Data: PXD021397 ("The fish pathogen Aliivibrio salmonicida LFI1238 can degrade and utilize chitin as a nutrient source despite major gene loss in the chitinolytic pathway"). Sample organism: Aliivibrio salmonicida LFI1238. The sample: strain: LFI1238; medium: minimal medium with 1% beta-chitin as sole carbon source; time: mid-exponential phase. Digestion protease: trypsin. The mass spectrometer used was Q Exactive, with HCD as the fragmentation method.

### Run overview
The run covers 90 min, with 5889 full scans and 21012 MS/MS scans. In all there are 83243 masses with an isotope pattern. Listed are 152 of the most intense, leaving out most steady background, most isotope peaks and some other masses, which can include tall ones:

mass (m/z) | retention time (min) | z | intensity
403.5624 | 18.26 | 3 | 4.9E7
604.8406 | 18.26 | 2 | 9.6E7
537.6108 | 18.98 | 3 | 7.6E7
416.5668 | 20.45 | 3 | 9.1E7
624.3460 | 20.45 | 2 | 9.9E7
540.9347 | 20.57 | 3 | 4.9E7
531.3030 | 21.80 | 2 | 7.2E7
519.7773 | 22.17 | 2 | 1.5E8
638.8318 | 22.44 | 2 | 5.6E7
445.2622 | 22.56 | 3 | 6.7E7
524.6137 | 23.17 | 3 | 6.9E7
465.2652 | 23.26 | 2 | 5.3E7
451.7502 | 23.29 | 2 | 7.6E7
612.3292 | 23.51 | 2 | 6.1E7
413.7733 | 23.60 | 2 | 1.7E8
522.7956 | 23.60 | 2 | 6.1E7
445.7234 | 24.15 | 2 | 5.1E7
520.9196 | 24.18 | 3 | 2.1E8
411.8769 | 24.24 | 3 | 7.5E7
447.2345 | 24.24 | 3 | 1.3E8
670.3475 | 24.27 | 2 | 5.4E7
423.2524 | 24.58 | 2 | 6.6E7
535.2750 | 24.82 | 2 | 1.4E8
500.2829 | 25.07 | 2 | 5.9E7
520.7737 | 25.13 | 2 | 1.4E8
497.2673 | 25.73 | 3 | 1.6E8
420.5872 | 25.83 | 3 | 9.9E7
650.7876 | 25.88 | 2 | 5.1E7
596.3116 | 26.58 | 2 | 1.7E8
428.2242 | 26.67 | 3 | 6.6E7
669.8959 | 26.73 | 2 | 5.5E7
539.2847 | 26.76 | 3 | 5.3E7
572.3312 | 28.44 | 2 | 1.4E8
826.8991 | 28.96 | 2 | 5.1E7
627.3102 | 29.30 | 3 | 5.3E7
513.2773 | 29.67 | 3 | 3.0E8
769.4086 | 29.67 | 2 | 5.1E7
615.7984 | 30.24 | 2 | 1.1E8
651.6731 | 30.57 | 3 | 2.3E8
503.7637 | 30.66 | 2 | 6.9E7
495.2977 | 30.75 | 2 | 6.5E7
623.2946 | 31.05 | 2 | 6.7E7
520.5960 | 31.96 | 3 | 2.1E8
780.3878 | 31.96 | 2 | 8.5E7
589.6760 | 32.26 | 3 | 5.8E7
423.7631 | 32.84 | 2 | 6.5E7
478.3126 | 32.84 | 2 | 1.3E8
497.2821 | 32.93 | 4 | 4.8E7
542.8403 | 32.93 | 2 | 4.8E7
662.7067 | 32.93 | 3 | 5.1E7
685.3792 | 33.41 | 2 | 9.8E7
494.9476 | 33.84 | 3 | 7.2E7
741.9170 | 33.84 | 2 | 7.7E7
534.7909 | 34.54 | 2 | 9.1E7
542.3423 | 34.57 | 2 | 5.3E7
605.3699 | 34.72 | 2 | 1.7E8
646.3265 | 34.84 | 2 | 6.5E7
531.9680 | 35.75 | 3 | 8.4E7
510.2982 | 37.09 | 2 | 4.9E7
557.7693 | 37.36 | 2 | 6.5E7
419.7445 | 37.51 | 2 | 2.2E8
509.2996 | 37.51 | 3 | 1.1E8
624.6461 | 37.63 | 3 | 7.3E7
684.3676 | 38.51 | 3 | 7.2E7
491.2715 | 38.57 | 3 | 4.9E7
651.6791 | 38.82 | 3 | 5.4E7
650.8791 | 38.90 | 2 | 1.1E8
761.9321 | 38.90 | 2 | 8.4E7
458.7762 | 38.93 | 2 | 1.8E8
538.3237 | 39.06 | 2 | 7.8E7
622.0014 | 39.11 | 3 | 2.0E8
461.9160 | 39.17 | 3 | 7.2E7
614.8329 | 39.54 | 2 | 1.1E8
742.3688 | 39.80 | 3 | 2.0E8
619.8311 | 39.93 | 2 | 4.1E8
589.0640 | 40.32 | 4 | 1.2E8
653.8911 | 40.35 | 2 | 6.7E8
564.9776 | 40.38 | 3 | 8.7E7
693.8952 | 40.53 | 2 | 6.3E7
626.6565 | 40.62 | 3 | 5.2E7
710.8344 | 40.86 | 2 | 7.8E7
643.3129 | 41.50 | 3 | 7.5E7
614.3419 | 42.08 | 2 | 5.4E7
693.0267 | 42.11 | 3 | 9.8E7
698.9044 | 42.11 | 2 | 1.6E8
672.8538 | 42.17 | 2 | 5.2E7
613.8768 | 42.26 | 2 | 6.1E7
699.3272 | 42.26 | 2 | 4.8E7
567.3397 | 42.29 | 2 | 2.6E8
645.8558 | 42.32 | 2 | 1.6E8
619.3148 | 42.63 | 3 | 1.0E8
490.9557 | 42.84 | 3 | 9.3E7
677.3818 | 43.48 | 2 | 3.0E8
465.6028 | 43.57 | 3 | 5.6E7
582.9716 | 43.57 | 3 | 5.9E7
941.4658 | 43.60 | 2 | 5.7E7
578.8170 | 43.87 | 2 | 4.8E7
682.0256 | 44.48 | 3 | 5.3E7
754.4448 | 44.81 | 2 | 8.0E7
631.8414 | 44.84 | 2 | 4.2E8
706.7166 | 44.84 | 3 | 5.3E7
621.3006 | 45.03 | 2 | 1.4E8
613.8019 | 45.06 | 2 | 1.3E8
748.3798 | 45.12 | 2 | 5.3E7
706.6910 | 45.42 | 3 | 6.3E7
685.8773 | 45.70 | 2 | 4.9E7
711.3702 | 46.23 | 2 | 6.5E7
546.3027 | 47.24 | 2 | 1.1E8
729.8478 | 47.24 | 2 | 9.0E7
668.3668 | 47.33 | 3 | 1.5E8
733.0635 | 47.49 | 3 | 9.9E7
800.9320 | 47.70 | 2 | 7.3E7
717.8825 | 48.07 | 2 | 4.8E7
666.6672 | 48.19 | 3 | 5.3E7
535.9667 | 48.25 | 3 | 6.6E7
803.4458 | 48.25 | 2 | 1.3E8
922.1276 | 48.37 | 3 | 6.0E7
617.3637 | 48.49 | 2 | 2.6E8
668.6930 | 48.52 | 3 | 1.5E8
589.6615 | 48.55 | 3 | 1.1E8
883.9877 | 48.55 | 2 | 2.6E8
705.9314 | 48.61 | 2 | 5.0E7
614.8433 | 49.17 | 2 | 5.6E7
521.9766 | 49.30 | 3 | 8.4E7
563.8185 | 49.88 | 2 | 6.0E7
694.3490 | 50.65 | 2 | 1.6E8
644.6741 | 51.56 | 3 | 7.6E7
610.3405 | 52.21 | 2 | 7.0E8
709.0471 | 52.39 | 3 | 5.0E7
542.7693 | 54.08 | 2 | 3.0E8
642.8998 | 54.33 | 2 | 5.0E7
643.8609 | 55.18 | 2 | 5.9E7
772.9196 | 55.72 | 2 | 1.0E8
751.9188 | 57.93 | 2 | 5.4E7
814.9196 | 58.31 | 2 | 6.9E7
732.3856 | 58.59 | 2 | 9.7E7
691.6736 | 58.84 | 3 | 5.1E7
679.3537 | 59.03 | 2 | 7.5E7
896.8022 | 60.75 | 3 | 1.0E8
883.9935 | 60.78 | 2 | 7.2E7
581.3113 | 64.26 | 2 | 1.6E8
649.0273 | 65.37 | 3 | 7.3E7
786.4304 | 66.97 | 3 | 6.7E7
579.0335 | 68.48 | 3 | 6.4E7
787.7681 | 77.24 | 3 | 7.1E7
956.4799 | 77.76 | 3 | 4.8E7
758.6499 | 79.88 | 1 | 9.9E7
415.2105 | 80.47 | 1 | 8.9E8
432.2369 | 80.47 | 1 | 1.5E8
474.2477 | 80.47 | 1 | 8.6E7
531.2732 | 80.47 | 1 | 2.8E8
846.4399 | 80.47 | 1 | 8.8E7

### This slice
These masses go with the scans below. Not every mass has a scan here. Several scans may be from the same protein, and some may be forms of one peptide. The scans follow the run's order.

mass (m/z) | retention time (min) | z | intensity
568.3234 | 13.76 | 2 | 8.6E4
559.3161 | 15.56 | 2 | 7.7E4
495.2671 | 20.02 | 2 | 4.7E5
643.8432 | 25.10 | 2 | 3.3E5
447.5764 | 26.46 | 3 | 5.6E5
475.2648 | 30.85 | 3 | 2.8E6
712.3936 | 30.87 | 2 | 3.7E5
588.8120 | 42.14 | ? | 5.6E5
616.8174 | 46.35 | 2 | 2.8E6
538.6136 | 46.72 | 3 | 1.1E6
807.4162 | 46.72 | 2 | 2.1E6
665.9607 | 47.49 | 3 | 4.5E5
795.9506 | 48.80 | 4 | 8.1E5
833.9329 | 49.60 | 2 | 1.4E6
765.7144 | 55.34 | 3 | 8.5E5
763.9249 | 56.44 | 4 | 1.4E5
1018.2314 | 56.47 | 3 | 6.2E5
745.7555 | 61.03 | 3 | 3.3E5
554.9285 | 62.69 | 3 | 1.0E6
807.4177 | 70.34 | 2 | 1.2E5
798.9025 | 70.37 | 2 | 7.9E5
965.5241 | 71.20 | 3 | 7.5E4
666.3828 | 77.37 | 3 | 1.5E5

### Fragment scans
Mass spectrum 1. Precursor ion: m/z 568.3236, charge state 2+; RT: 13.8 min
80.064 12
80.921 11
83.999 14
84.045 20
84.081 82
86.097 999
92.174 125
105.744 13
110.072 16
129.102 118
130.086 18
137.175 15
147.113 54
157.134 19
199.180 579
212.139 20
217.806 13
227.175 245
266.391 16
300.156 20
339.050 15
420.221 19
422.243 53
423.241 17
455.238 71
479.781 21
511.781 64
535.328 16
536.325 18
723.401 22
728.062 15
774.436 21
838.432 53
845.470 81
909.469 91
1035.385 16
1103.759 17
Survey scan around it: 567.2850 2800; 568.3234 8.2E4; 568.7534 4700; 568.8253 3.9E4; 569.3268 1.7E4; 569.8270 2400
Sequences that fit:
1. ILADSTIM(ox)KK, confident, 99%
Identified fragments: L/I immonium (86.097); a2+ (199.180); b2+ (227.175); y1-H2O+ (129.102); y8+ (909.469); K-NH3 immonium (84.081); y8-CH4SO+ (845.470); y8++ (455.238); y9++ (511.781); y1+ (147.113); y3+ (422.243); y7+ (838.432); y6+ (723.401); y7-CH4SO+ (774.436); y9-CH4SO++ (479.781); internal LAD (300.156); y1-NH3+ (130.086); precursor-CH4SO++ (536.325); y8-CH4SO++ (423.241); y4+ (535.328)

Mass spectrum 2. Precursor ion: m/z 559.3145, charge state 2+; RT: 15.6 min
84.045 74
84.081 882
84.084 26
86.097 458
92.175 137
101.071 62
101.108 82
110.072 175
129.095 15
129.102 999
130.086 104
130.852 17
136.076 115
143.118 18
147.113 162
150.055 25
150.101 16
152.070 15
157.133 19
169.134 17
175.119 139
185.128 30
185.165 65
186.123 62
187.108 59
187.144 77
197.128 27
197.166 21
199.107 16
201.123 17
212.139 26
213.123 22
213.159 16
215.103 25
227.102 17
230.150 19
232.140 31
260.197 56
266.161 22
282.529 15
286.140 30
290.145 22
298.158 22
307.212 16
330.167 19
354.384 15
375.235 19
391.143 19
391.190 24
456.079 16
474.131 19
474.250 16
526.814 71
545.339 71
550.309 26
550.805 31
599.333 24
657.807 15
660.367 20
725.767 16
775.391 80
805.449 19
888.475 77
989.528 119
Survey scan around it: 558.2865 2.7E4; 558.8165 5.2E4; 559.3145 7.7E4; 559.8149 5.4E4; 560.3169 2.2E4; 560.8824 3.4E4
Sequences that fit:
1. KTIDDAVISR, confident, 99%
Identified fragments: K-NH3 immonium (84.081); L/I immonium (86.097); y1+ (175.119); y9+ (989.528); a1+ (101.108); y7+ (775.391); y8+ (888.475); y5+ (545.339); precursor-NH3++ (550.805); internal DAV (286.140); b2-H2O+ (212.139); precursor-H2O++ (550.309); b2-NH3+ (213.123); y6+ (660.367); y3+ (375.235); internal TID (330.167); b2+ (230.150)

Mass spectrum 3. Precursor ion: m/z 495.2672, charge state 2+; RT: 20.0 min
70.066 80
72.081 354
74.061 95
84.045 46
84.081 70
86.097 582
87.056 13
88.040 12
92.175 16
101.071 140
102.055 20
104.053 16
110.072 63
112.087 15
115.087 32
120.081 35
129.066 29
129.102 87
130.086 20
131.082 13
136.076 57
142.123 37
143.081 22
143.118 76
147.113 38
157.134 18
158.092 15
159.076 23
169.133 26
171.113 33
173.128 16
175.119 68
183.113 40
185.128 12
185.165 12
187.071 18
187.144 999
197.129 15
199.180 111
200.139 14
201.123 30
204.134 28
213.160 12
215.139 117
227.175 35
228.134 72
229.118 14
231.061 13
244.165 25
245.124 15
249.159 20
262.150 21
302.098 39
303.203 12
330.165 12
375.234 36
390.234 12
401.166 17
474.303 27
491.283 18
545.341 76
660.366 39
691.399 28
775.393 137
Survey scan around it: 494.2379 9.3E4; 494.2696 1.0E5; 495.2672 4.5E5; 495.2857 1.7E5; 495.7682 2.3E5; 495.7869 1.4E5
Relative to scan 2, the neutral mass is about 128.09 Da lighter. The peaks in common include scan 2's y1+, y3+, y5+, y6+ and y7+.
Sequences that fit:
1. TIDDAVISR, confident, 99%
Identified fragments: a2+ (187.144); L/I immonium (86.097); V immonium (72.081); y7+ (775.393); b2+ (215.139); a1+ (74.061); internal AV-CO (143.118); y5+ (545.341); y1+ (175.119); internal IS-H2O (183.113); internal DDA (302.098); y6+ (660.366); y3+ (375.234); internal AV (171.113); internal IS (201.123); y4+ (474.303); internal DA-CO (159.076); y2+ (262.150); internal DA (187.071); internal DDAV (401.166); internal IS-CO (173.128); y1-NH3+ (158.092); y2-NH3+ (245.124); R-NH3 immonium (112.087); b2-H2O+ (197.129); internal ID (229.118); internal DD (231.061); internal VI (213.160); b3+ (330.165); D immonium (88.040); internal VI-CO (185.165)
Another precursor seems to contribute: GAVASLTSVGK, charge 2, m/z 495.29; its peaks: b2+ (129.066); y1+ (147.113); y2+ (204.134); b3+ (228.134); y3+ (303.203); y4+ (390.234); y5+ (491.283); y7+ (691.399)

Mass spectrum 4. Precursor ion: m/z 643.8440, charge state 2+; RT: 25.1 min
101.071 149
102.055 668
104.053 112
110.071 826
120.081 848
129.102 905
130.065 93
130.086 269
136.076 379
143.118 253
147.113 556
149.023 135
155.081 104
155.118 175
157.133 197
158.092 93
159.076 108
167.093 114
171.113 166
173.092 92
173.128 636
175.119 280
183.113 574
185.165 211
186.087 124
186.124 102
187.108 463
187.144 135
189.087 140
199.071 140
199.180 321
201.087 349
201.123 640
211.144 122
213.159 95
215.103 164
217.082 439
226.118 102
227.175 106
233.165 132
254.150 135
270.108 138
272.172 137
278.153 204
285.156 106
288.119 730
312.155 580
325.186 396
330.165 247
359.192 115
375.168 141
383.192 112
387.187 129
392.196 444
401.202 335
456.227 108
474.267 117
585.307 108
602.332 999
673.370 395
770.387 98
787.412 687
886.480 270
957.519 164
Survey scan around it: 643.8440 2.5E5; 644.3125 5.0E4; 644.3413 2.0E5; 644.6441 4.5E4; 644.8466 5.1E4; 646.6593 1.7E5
Sequences that fit:
1. LSEAVNAPINMK, confident, 99%
Identified fragments: y5+ (602.332); y1-H2O+ (129.102); internal SEA (288.119); y7+ (787.412); E immonium (102.055); b2+ (201.123); a2+ (173.128); b3-H2O+ (312.155); b2-H2O+ (183.113); y1+ (147.113); y3+ (392.196); internal SE (217.082); internal PIN (325.186); y6+ (673.370); internal EA (201.087); b4+ (401.202); y8+ (886.480); y1-NH3+ (130.086); internal AV-CO (143.118); b3+ (330.165); y2+ (278.153); internal AV (171.113); y9+ (957.519); y3-NH3+ (375.168); internal SE-CO (189.087); internal SE-H2O (199.071); internal SEA-H2O (270.108); internal SEAV (387.187); internal NA (186.087); internal PI (211.144); b4-H2O+ (383.192); M immonium (104.053); internal PINM (456.227); y5-NH3+ (585.307); internal AVN (285.156); y7-NH3+ (770.387); internal NA-CO (158.092); internal EA-CO (173.092)

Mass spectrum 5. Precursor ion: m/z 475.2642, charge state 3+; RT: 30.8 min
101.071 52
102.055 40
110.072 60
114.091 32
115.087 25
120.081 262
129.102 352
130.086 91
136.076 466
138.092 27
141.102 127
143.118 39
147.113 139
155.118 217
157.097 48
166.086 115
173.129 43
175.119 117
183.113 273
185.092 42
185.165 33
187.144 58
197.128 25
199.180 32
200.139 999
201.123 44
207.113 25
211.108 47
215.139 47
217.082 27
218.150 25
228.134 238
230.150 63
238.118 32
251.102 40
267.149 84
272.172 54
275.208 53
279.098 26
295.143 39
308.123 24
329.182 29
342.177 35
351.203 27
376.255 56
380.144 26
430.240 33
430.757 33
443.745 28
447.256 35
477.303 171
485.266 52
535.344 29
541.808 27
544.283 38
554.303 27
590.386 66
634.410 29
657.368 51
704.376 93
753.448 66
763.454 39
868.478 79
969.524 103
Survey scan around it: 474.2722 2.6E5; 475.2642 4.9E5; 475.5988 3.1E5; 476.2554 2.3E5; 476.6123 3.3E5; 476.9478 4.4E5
Sequences that fit:
1. NINLTDYLTTKK, confident, 99%
Identified fragments: a2+ (200.139); Y immonium (136.076); y1-H2O+ (129.102); b2+ (228.134); y4+ (477.303); y1+ (147.113); y8+ (969.524); y1-NH3+ (130.086); y7+ (868.478); y5+ (590.386); y6+ (753.448); y4-H2O++ (230.150); internal LT-CO (187.144); y3+ (376.255); y2+ (275.208); y8++ (485.266); b2-NH3+ (211.108); internal LT (215.139); internal DY-CO (251.102); b3+ (342.177); internal NLT (329.182); y9++ (541.808); internal TD (217.082); internal DY (279.098); internal TDY (380.144); internal LT-H2O (197.128)

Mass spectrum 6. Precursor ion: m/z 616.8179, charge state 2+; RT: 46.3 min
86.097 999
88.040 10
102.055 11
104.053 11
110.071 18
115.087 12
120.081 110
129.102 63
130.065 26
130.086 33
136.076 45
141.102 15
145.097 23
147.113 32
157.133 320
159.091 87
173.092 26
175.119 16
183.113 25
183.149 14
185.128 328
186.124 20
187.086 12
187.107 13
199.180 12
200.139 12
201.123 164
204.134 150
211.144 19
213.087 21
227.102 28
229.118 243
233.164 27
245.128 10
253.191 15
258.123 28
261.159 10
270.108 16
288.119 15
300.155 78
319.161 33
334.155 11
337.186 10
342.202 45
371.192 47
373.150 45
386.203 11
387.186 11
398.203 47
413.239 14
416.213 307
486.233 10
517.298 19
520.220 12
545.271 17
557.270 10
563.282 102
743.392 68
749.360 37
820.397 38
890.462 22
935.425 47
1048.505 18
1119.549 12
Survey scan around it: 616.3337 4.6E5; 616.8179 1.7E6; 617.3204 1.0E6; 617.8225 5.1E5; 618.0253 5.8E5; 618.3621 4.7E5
Sequences that fit:
1. IAIDAWFPDGK, confident, 99%
Identified fragments: L/I immonium (86.097); b2+ (185.128); a2+ (157.133); y4+ (416.213); internal ID (229.118); internal ID-CO (201.123); y2+ (204.134); F immonium (120.081); y5+ (563.282); W immonium (159.091); internal AID (300.155); y1-H2O+ (129.102); y8+ (935.425); internal AIDA (371.192); y4-H2O+ (398.203); internal DAW (373.150); y7+ (820.397); y6+ (749.360); y3+ (319.161); y1-NH3+ (130.086); y1+ (147.113); internal AW (258.123); internal PD (213.087); y2-H2O+ (186.124); y9+ (1048.505); y5-H2O+ (545.271); internal PDG (270.108); b4+ (413.239); y2-NH3+ (187.107); y10+ (1119.549); internal DAWF (520.220); internal WF (334.155); D immonium (88.040); internal IDAW (486.233); internal FP (245.128)

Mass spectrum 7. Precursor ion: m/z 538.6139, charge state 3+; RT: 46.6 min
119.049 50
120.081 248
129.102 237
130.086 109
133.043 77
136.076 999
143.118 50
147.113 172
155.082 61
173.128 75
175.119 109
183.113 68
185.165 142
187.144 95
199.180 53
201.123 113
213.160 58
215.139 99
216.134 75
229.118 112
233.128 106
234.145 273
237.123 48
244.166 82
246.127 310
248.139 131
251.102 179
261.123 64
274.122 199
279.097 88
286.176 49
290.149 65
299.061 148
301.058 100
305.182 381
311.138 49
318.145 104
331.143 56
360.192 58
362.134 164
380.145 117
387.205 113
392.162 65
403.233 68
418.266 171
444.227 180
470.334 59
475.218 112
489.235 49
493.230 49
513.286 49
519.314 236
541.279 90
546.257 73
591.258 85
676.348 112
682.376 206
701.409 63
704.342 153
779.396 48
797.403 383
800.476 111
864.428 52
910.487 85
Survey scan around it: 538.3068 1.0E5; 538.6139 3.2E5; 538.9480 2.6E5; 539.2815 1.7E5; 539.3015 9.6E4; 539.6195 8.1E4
Sequences that fit:
1. C(cam)LIGPYLDYTIASK, confident, 99%
Identified fragments: Y immonium (136.076); y7+ (797.403); y3+ (305.182); a2+ (246.127); y2+ (234.145); y1-H2O+ (129.102); y5+ (519.314); y6+ (682.376); b2+ (274.122); b4+ (444.227); internal DY-CO (251.102); y1+ (147.113); y4+ (418.266); internal DYT-H2O (362.134); b6+ (704.342); internal DYT (380.145); y4-NH3++ (201.123); b3+ (387.205); internal LD (229.118); a6+ (676.348); y1-NH3+ (130.086); internal PY-CO (233.128); internal GPY (318.145); internal TI (215.139); internal TI-CO (187.144); b5+ (541.279); internal DY (279.097); y8+ (910.487); a1+ (133.043); y2-H2O+ (216.134); internal PY (261.123); internal GP (155.082); a5+ (513.286); internal PYLD (489.235); internal TIA (286.176); internal LDYT (493.230); y7-H2O+ (779.396)

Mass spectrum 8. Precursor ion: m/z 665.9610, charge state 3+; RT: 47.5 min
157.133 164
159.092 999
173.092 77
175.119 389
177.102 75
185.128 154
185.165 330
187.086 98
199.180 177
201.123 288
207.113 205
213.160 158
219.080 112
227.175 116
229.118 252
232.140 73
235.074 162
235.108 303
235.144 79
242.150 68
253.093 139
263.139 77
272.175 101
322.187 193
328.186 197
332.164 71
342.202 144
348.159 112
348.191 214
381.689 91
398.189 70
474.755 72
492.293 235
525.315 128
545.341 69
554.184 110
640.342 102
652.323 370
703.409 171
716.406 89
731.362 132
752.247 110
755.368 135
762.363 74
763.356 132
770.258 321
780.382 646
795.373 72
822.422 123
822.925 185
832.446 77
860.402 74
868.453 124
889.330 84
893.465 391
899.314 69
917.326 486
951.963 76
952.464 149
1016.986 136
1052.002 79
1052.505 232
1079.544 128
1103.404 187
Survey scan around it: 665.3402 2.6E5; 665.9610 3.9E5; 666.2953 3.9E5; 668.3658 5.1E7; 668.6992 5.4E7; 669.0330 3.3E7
Sequences that fit:
1. HDEGDSEFWIQC(cam)GLFR, confident, 99%
Identified fragments: W immonium (159.092); y6+ (780.382); b8+ (917.326); y7+ (893.465); y1+ (175.119); y5+ (652.323); b7+ (770.258); y4+ (492.293); y2+ (322.187); b9+ (1103.404); b2+ (253.093); y6-NH3+ (763.356); y8+ (1079.544); b7-H2O+ (752.247); b5+ (554.184); a8+ (889.330); b8-H2O+ (899.314); internal IQ (242.150)

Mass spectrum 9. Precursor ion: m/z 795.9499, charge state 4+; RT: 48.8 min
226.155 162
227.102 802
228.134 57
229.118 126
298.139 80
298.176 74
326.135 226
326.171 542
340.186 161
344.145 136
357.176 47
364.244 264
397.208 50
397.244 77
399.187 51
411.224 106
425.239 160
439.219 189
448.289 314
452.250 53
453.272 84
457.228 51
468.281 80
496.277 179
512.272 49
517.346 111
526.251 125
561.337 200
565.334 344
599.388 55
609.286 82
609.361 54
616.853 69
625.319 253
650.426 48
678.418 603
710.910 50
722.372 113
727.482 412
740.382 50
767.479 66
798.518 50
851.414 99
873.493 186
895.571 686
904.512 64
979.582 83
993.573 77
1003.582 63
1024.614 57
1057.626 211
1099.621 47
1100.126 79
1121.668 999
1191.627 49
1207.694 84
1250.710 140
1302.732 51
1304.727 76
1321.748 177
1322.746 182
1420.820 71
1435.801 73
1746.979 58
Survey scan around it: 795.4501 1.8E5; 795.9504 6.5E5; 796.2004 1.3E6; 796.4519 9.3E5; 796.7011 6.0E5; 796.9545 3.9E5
Sequences that fit:
1. EVDLSTIPKPEIIPEVVAEPEPAPITIRK, confident, 99%
Identified fragments: y10+ (1121.668); internal PE (227.102); y8+ (895.571); internal PKPEII (678.418); internal PEV (326.171); y6+ (727.482); internal PKPEI (565.334); y8++ (448.289); y6++ (364.244); internal PEVVAE (625.319); b3-H2O+ (326.135); y10++ (561.337); b4-H2O+ (439.219); y16++ (873.493); y12+ M+1 (1322.746); internal PEVVA (496.277); y12+ (1321.748); internal PK (226.155); internal PEI (340.186); internal PEVV (425.239); y11+ (1250.710); b3+ (344.145); b2+ (229.118); b5-H2O+ (526.251); y4+ (517.346); internal PEII (453.272); internal KPEI (468.281); internal AEP (298.139); y20++ M+1 (1100.126); b13+ (1435.801); y13+ (1420.820); y11-H2O++ (616.853); y9+ (1024.614); internal PKPE (452.250); b4+ (457.228); b7-H2O+ (740.382); y7+ (798.518); y13++ (710.910); internal VAEP (397.208); b11-H2O+ (1191.627); y20++ (1099.621)

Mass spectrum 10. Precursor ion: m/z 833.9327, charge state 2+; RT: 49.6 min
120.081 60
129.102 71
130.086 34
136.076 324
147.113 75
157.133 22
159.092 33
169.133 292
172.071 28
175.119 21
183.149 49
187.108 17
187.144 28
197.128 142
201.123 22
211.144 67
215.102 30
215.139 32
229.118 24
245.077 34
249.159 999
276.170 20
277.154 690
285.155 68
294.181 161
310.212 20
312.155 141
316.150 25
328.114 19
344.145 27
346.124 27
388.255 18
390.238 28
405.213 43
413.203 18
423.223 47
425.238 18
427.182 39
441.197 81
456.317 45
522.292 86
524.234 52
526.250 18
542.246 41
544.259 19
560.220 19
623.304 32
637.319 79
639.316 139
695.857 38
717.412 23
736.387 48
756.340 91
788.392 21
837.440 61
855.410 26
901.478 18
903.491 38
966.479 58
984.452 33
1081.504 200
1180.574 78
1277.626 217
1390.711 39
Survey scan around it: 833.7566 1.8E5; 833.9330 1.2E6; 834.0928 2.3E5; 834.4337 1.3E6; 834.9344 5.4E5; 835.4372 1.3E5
Sequences that fit:
1. YILPVDETVDVEFK, confident, 99%
Identified fragments: a2+ (249.159); b2+ (277.154); Y immonium (136.076); internal PV-CO (169.133); y11+ (1277.626); y9+ (1081.504); y2+ (294.181); internal PV (197.128); internal PVD (312.155); y11++ (639.316); y4+ (522.292); internal PVDE (441.197); y5+ (637.319); y10+ (1180.574); y1+ (147.113); y1-H2O+ (129.102); internal LP (211.144); y7+ (837.440); F immonium (120.081); y8+ (966.479); internal LP-CO (183.149); y6+ (736.387); y3+ (423.223); y3-H2O+ (405.213); internal PVDET (542.246); y12+ (1390.711); y12++ (695.857); internal DE (245.077); y1-NH3+ (130.086); internal VD (215.102); b3+ (390.238); internal VDE (344.145); internal DET (346.124); internal TVD (316.150); internal VE (229.118); internal TV (201.123); internal LPV (310.212); y2-H2O+ (276.170); internal DET-H2O (328.114); internal LPVD (425.238); internal VD-CO (187.108)

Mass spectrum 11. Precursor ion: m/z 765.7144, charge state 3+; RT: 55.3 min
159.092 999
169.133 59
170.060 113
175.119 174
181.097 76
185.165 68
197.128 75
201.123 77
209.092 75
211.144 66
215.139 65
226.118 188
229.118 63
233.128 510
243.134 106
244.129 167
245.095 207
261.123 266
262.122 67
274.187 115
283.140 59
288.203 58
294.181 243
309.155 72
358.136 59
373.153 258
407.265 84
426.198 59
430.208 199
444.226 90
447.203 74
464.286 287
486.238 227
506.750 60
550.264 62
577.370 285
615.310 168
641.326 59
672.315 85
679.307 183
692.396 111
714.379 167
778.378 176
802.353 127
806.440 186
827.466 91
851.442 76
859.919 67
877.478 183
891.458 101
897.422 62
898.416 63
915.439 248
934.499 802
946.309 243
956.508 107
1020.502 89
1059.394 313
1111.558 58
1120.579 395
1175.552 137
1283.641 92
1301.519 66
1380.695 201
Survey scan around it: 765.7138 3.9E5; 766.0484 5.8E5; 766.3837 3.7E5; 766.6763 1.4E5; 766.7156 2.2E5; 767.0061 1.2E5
Sequences that fit:
1. DKWPM(ox)QLPYWGANDLGLFK, confident, 99%
Identified fragments: W immonium (159.092); y9+ (934.499); internal PY-CO (233.128); y10+ (1120.579); y4+ (464.286); y5+ (577.370); internal PY (261.123); internal PM(ox)Q (373.153); b7+ (915.439); y2+ (294.181); internal PM(ox)QL (486.238); internal PM(ox) (245.095); y12+ (1380.695); b3+ (430.208); b2-H2O+ (226.118); y7+ (806.440); y8+ (877.478); b2+ (244.129); b9+ (1175.552); b6+ (802.353); y6+ (692.396); y11+ (1283.641); b10-H2O++ (672.315); y3+ (407.265); internal DL-CO (201.123); b7-CH4SO+ (851.442); internal PYW (447.203); internal LP (211.144); b7-NH3+ (898.416); internal DL (229.118); b7-H2O+ (897.422); b8++ (506.750); internal GAND (358.136); b9-CH4SO+ (1111.558)

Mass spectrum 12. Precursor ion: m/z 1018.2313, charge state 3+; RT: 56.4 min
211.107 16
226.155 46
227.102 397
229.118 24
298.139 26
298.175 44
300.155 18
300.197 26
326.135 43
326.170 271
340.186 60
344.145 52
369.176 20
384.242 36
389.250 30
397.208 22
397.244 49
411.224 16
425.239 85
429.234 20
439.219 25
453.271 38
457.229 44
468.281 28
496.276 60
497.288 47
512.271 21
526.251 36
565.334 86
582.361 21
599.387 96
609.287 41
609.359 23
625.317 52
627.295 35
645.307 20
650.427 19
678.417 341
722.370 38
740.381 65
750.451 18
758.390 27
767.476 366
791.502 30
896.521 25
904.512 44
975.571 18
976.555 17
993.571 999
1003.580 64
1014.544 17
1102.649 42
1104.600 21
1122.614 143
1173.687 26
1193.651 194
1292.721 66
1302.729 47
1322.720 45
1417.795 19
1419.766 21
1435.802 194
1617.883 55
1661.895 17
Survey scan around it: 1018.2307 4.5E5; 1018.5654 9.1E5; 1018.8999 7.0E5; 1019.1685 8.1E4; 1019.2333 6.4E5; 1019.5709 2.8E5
Relative to scan 9, this peptide measures about 128.10 Da lighter. The peaks in common include that scan's b2+, b3+, b4+ and b13+. Moved by the same mass, divided by the ion's charge: scan 9's y4+ to 389.250 (y3+ here), y6+ to 599.387 (y5+ here), y6++ to 300.197 (y5++ here), y8+ to 767.476 (y7+ here), y8++ to 384.242 (y7++ here).
Sequences that fit:
1. EVDLSTIPKPEIIPEVVAEPEPAPITIR, confident, 99%
Identified fragments: y9+ (993.571); internal PE (227.102); y7+ (767.476); internal PKPEII (678.417); internal PEV (326.170); b13+ (1435.802); y11+ (1193.651); y10+ (1122.614); y5+ (599.387); internal PKPEI (565.334); internal PEVV (425.239); y12+ (1292.721); b7-H2O+ (740.381); internal PEVVA (496.276); internal PEI (340.186); y15+ (1617.883); b3+ (344.145); internal PEVVAE (625.317); y9++ (497.288); internal PK (226.155); b12+ (1322.720); b4+ (457.229); b3-H2O+ (326.135); internal PEII (453.271); b5-H2O+ (526.251); y7++ (384.242); b6-H2O+ (627.295); y3+ (389.250); internal KPEI (468.281); b7+ (758.390); internal AEP (298.139); y5++ (300.197); b4-H2O+ (439.219); y8+ (896.521); b2+ (229.118); internal VAEP (397.208); y5-NH3+ (582.361); y10-H2O+ (1104.600); b6+ (645.307); a4+ (429.234); b13-H2O+ (1417.795); y7-NH3+ (750.451); internal VAE (300.155); b15+ (1661.895); b2-H2O+ (211.107)

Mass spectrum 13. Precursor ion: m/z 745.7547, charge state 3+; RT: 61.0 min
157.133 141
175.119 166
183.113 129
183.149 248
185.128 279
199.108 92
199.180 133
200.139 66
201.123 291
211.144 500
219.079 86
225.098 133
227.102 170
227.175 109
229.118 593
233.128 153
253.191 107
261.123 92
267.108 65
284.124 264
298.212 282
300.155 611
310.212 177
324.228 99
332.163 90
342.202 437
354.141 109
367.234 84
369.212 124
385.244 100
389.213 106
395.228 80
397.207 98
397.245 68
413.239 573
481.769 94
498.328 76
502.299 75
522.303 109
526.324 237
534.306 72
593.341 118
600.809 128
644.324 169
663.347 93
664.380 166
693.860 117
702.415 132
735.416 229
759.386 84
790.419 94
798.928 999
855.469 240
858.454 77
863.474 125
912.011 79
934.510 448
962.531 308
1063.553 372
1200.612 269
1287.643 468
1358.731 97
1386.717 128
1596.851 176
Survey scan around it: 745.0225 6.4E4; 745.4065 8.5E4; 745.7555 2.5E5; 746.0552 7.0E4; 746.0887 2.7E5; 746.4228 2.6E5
Sequences that fit:
1. IDLALLPLVSHEAQAAATVFR, confident, 99%
Identified fragments: y15++ (798.928); internal DLA (300.155); b2+ (229.118); b4+ (413.239); internal LP (211.144); y12+ (1287.643); y9+ (934.510); b3+ (342.202); y10+ (1063.553); a2+ (201.123); internal LAL (298.212); internal LA (185.128); y11+ (1200.612); internal LP-CO (183.149); y16++ (855.469); b5+ (526.324); y7+ (735.416); internal PLV (310.212); y15+ (1596.851); y12++ (644.324); y6+ (664.380); y1+ (175.119); internal LA-CO (157.133); internal LL-CO (199.180); internal SH (225.098); y11++ (600.809); y13+ (1386.717); y8+ (863.474); y5+ (593.341); y13++ (693.860); y4+ (522.303); internal SHE (354.141); internal LL (227.175); a4+ (385.244); internal LLP (324.228); y15-NH3++ (790.419); internal PLVSHE (663.347); b4-H2O+ (395.228); y17++ (912.011); a5+ (498.328); internal PLVSH (534.306); internal PLVS (397.245); internal HE (267.108)

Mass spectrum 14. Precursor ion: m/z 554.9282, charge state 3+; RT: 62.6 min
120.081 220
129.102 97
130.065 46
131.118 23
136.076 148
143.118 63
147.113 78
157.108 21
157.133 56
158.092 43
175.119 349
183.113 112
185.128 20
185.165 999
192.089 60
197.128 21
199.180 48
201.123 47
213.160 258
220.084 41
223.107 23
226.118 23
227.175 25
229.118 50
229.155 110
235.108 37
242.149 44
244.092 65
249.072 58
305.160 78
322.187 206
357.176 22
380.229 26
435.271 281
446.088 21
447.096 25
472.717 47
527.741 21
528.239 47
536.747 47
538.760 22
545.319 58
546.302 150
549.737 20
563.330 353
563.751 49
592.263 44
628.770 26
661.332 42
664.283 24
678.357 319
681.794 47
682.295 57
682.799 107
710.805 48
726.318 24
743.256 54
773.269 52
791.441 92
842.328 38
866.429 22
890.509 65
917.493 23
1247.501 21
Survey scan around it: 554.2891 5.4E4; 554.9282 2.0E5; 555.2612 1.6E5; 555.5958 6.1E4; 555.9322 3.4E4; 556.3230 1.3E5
Sequences that fit: no peptide assigned

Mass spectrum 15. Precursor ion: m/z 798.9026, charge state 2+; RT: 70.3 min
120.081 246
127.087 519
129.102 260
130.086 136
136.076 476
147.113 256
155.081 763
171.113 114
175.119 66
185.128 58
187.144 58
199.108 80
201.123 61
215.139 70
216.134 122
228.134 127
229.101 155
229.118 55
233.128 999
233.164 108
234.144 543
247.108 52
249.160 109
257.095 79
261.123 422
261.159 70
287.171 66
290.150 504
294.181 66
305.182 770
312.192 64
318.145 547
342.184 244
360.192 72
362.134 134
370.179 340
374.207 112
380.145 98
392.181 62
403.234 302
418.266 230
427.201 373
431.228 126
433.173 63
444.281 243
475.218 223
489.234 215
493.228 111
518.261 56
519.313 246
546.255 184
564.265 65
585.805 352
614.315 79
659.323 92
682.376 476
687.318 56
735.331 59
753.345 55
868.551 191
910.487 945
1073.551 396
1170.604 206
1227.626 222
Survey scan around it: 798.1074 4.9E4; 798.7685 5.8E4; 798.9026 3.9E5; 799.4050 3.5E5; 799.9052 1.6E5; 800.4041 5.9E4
Against scan 7, this peptide measures about 17.03 Da lighter. Recurring here: that scan's y1+, y2+, y3+, y4+, y5+, y6+ and y8+. Shifted by that mass: scan 7's b2+ to 257.095, b3+ to 370.179, b4+ to 427.201, b6+ to 687.318.
Sequences that fit:
1. C(pyrocam)LIGPYLDYTIASK, likely, 75%
Identified fragments: internal PY-CO (233.128); y8+ (910.487); y3+ (305.182); internal GP (155.081); internal GPY (318.145); y2+ (234.144); internal GP-CO (127.087); Y immonium (136.076); y6+ (682.376); internal PY (261.123); y9+ (1073.551); b4+ (427.201); y10++ (585.805); b3+ (370.179); y1-H2O+ (129.102); y1+ (147.113); y5+ (519.313); a3+ (342.184); y4+ (418.266); y11+ (1227.626); internal PYLD (489.234); y10+ (1170.604); a2+ (229.101); y1-NH3+ (130.086); internal DYT-H2O (362.134); internal IGPY (431.228); y2-H2O+ (216.134); internal IG (171.113); internal PYL (374.207); internal LDYT (493.228); internal DYT (380.145); a6+ (659.323); b2+ (257.095); y11++ (614.315); internal TI (215.139); y3-H2O+ (287.171); internal YLD (392.181); internal LD-CO (201.123); internal IA (185.128); internal TI-CO (187.144); b6+ (687.318); internal PYLDYT (753.345); internal LD (229.118)

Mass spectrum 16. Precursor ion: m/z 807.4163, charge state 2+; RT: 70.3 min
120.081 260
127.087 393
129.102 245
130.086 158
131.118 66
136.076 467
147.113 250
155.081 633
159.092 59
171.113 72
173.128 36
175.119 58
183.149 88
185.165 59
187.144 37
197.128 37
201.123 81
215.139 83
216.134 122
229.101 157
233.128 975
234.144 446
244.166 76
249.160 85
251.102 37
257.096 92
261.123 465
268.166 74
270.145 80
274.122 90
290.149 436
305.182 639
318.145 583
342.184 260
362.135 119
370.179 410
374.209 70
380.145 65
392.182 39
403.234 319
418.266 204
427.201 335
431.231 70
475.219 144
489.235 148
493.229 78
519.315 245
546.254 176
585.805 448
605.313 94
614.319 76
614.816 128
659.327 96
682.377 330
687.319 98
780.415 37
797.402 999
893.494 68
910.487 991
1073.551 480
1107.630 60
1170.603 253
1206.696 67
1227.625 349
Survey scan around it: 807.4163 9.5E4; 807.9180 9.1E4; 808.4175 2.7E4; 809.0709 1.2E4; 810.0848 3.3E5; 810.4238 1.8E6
Same neutral mass as scan 7, at another charge, but 24 min later. The peaks in common include scan 7's y1+, y2+, y3+, y4+, y5+, y6+, y7+ and y8+.
Sequences that fit:
1. C(cam)LIGPYLDYTIASK, confident, 99%
Identified fragments: y7+ (797.402); y8+ (910.487); internal PY-CO (233.128); y3+ (305.182); internal GP (155.081); internal GPY (318.145); y9+ (1073.551); Y immonium (136.076); internal PY (261.123); y10++ (585.805); y2+ (234.144); internal GP-CO (127.087); y11+ (1227.625); y6+ (682.377); y10+ (1170.603); y1+ (147.113); y1-H2O+ (129.102); y5+ (519.315); y4+ (418.266); y1-NH3+ (130.086); internal PYLD (489.235); y2-H2O+ (216.134); internal DYT-H2O (362.135); y11-H2O++ (605.313); b2+ (274.122); internal TI (215.139); internal LDYT (493.229); y11++ (614.319); internal IGP (268.166); internal IG (171.113); internal IGPY (431.231); internal PYL (374.209); internal DYT (380.145); internal YLD (392.182); internal TI-CO (187.144); internal TI-H2O (197.128)

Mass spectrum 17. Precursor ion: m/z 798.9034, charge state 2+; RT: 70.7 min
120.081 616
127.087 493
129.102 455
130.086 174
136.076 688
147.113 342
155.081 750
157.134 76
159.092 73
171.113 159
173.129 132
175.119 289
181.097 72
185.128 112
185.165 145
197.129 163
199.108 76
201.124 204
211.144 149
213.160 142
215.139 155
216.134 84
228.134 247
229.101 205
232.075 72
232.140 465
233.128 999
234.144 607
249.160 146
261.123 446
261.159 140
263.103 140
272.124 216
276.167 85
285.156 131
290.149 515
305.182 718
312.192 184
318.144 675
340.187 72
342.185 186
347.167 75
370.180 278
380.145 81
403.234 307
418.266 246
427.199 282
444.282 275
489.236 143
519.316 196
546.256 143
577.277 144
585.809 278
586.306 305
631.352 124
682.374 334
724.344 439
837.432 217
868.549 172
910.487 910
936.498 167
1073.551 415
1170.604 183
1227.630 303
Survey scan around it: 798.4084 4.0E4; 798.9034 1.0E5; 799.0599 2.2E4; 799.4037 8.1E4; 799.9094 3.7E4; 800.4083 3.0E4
Against scan 16, this peptide measures about 17.03 Da lighter. Recurring here: scan 16's y4+, y5+, y6+, y8+, y9+, y10+, y10++ and y11+.
Sequences that fit:
1. C(pyrocam)LIGPYLDYTIASK, likely, 70%
Identified fragments: y8+ (910.487); y3+ (305.182); Y immonium (136.076); internal GPY (318.144); y2+ (234.144); y1-H2O+ (129.102); y9+ (1073.551); y1+ (147.113); y6+ (682.374); y10++ M+1 (586.306); y11+ (1227.630); b4+ (427.199); b3+ (370.180); y10++ (585.809); y4+ (418.266); a2+ (229.101); y5+ (519.316); a3+ (342.185); y10+ (1170.604); y1-NH3+ (130.086); internal PYLD (489.236); y2-H2O+ (216.134); internal DYT (380.145)

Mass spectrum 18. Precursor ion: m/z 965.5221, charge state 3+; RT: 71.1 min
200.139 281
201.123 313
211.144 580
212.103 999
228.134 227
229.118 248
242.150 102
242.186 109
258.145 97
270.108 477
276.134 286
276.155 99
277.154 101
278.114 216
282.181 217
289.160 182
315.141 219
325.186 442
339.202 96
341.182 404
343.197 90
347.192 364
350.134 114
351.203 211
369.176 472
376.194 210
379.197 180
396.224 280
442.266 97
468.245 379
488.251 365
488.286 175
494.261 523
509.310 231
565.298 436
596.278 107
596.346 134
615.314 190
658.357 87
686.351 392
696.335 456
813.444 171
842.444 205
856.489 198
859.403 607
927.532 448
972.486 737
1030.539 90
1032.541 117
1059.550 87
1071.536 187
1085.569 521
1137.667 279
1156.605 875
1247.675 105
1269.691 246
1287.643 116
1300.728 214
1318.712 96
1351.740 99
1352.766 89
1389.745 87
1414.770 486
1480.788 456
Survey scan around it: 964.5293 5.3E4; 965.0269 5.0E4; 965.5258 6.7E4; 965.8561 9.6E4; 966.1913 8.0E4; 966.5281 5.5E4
Sequences that fit:
1. IKPGDVVFAPLYNPNIALLYMAFAEK, confident, 99%
Identified fragments: internal NP (212.103); y10+ (1156.605); y8+ (972.486); y7+ (859.403); internal PL (211.144); y4+ (494.261); y9+ (1085.569); b13+ (1414.770); internal PGD (270.108); internal PGDV (369.176); y13+ (1480.788); y6+ (696.335); b9+ (927.532); internal PNI (325.186); y5+ (565.298); internal PGDVV (468.245); internal PLYN (488.251); y3+ (347.192); internal NI-CO (200.139); internal PNIA (396.224); b11+ (1137.667); y11+ (1269.691); internal PNIAL (509.310); internal NI (228.134); internal APL (282.181); internal YN (278.114); b12+ (1300.728); b8+ (856.489); internal PGDVVF (615.314); b15++ (813.444); b2+ (242.186); internal LY (277.154); y2+ (276.155); y2-H2O+ (258.145)

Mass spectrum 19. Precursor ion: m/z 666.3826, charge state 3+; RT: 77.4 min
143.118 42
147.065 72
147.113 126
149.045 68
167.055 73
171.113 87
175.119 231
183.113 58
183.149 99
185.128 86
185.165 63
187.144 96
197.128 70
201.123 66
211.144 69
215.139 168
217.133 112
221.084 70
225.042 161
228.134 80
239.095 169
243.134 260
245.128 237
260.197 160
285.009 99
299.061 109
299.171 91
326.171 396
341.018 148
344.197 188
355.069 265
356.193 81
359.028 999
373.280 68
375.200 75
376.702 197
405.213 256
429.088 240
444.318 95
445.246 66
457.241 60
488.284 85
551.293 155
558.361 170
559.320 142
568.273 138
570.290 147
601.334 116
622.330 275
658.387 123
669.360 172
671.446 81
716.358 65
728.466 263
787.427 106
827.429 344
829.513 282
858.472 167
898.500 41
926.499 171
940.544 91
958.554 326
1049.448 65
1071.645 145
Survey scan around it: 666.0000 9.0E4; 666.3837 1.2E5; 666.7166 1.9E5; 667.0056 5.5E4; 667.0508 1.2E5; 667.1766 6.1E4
Sequences that fit:
1. PLDPFVTGVIETGLNALLK, confident, 99%
Identified fragments: b3+ (326.171); b8+ (827.429); y9+ (958.554); y8+ (829.513); y7+ (728.466); b4-H2O+ (405.213); internal PFV (344.197); b6+ (669.360); b9+ (926.499); y5+ (558.361); y2+ (260.197); b5+ (570.290); y10+ (1071.645); y1+ (147.113); internal PFVTGV (601.334); a2+ (183.149); y3++ (187.144); y4+ (444.318); y9-H2O+ (940.544); internal LNA (299.171); y6+ (671.446); internal GLNA (356.193); b2+ (211.144); y3+ (373.280); internal PFVT (445.246); a9+ (898.500)

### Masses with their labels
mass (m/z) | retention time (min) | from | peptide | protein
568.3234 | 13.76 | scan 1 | ILADSTIM(ox)KK | Membrane protein (B6EP60)
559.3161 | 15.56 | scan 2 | KTIDDAVISR | Membrane protein (B6EP60)
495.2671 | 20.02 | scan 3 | TIDDAVISR | Membrane protein (B6EP60)
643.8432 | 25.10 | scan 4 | LSEAVNAPINMK | Membrane protein (B6EP60)
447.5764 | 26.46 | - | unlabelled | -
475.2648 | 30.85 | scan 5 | NINLTDYLTTKK | Membrane protein (B6EP60)
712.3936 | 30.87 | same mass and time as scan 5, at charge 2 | NINLTDYLTTKK | Membrane protein (B6EP60)
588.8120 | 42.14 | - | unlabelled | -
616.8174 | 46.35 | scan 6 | IAIDAWFPDGK | Exported protein (B6ELM2)
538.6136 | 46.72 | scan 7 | C(cam)LIGPYLDYTIASK | Membrane protein (B6EP60)
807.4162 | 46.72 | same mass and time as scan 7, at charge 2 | C(cam)LIGPYLDYTIASK | Membrane protein (B6EP60)
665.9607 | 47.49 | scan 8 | HDEGDSEFWIQC(cam)GLFR | Membrane protein (B6EP60)
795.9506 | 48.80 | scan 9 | EVDLSTIPKPEIIPEVVAEPEPAPITIRK | Membrane protein (B6EP60)
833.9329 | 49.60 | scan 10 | YILPVDETVDVEFK | Exported protein (B6ELM2)
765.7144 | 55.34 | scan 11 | DKWPM(ox)QLPYWGANDLGLFK | Membrane protein (B6EP60)
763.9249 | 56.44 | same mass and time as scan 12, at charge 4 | EVDLSTIPKPEIIPEVVAEPEPAPITIR | Membrane protein (B6EP60)
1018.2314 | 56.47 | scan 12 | EVDLSTIPKPEIIPEVVAEPEPAPITIR | Membrane protein (B6EP60)
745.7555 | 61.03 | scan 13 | IDLALLPLVSHEAQAAATVFR | Membrane protein (B6ET43)
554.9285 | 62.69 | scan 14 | unlabelled | -
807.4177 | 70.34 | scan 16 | C(cam)LIGPYLDYTIASK | Membrane protein (B6EP60)
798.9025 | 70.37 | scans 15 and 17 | C(pyrocam)LIGPYLDYTIASK (uncertain) | Membrane protein (B6EP60), if the peptide is right
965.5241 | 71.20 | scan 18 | IKPGDVVFAPLYNPNIALLYMAFAEK | Membrane protein (B6ET43)
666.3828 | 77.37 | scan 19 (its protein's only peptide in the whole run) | PLDPFVTGVIETGLNALLK | ubiJ (rests on one peptide)

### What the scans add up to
- Scans 1, 2, 3, 4, 5, 7, 8, 9, 11, 12 and 16: 10 peptides of Membrane protein (VSAL_I0101, B6EP60). These scans cover residues 27-38, 74-111, 119-132, 150-178 and 234-262 of its 292 residues. Scans 15 and 17 may belong here too.
- Scans 6 and 10: 2 peptides of Exported protein (VSAL_I0400, B6ELM2). These scans cover residues 32-42 and 183-196 of its 232 residues.
- Scans 13 and 18: 2 peptides of Membrane protein (VSAL_p840_72, B6ET43). These scans cover residues 94-114 and 211-236 of its 376 residues.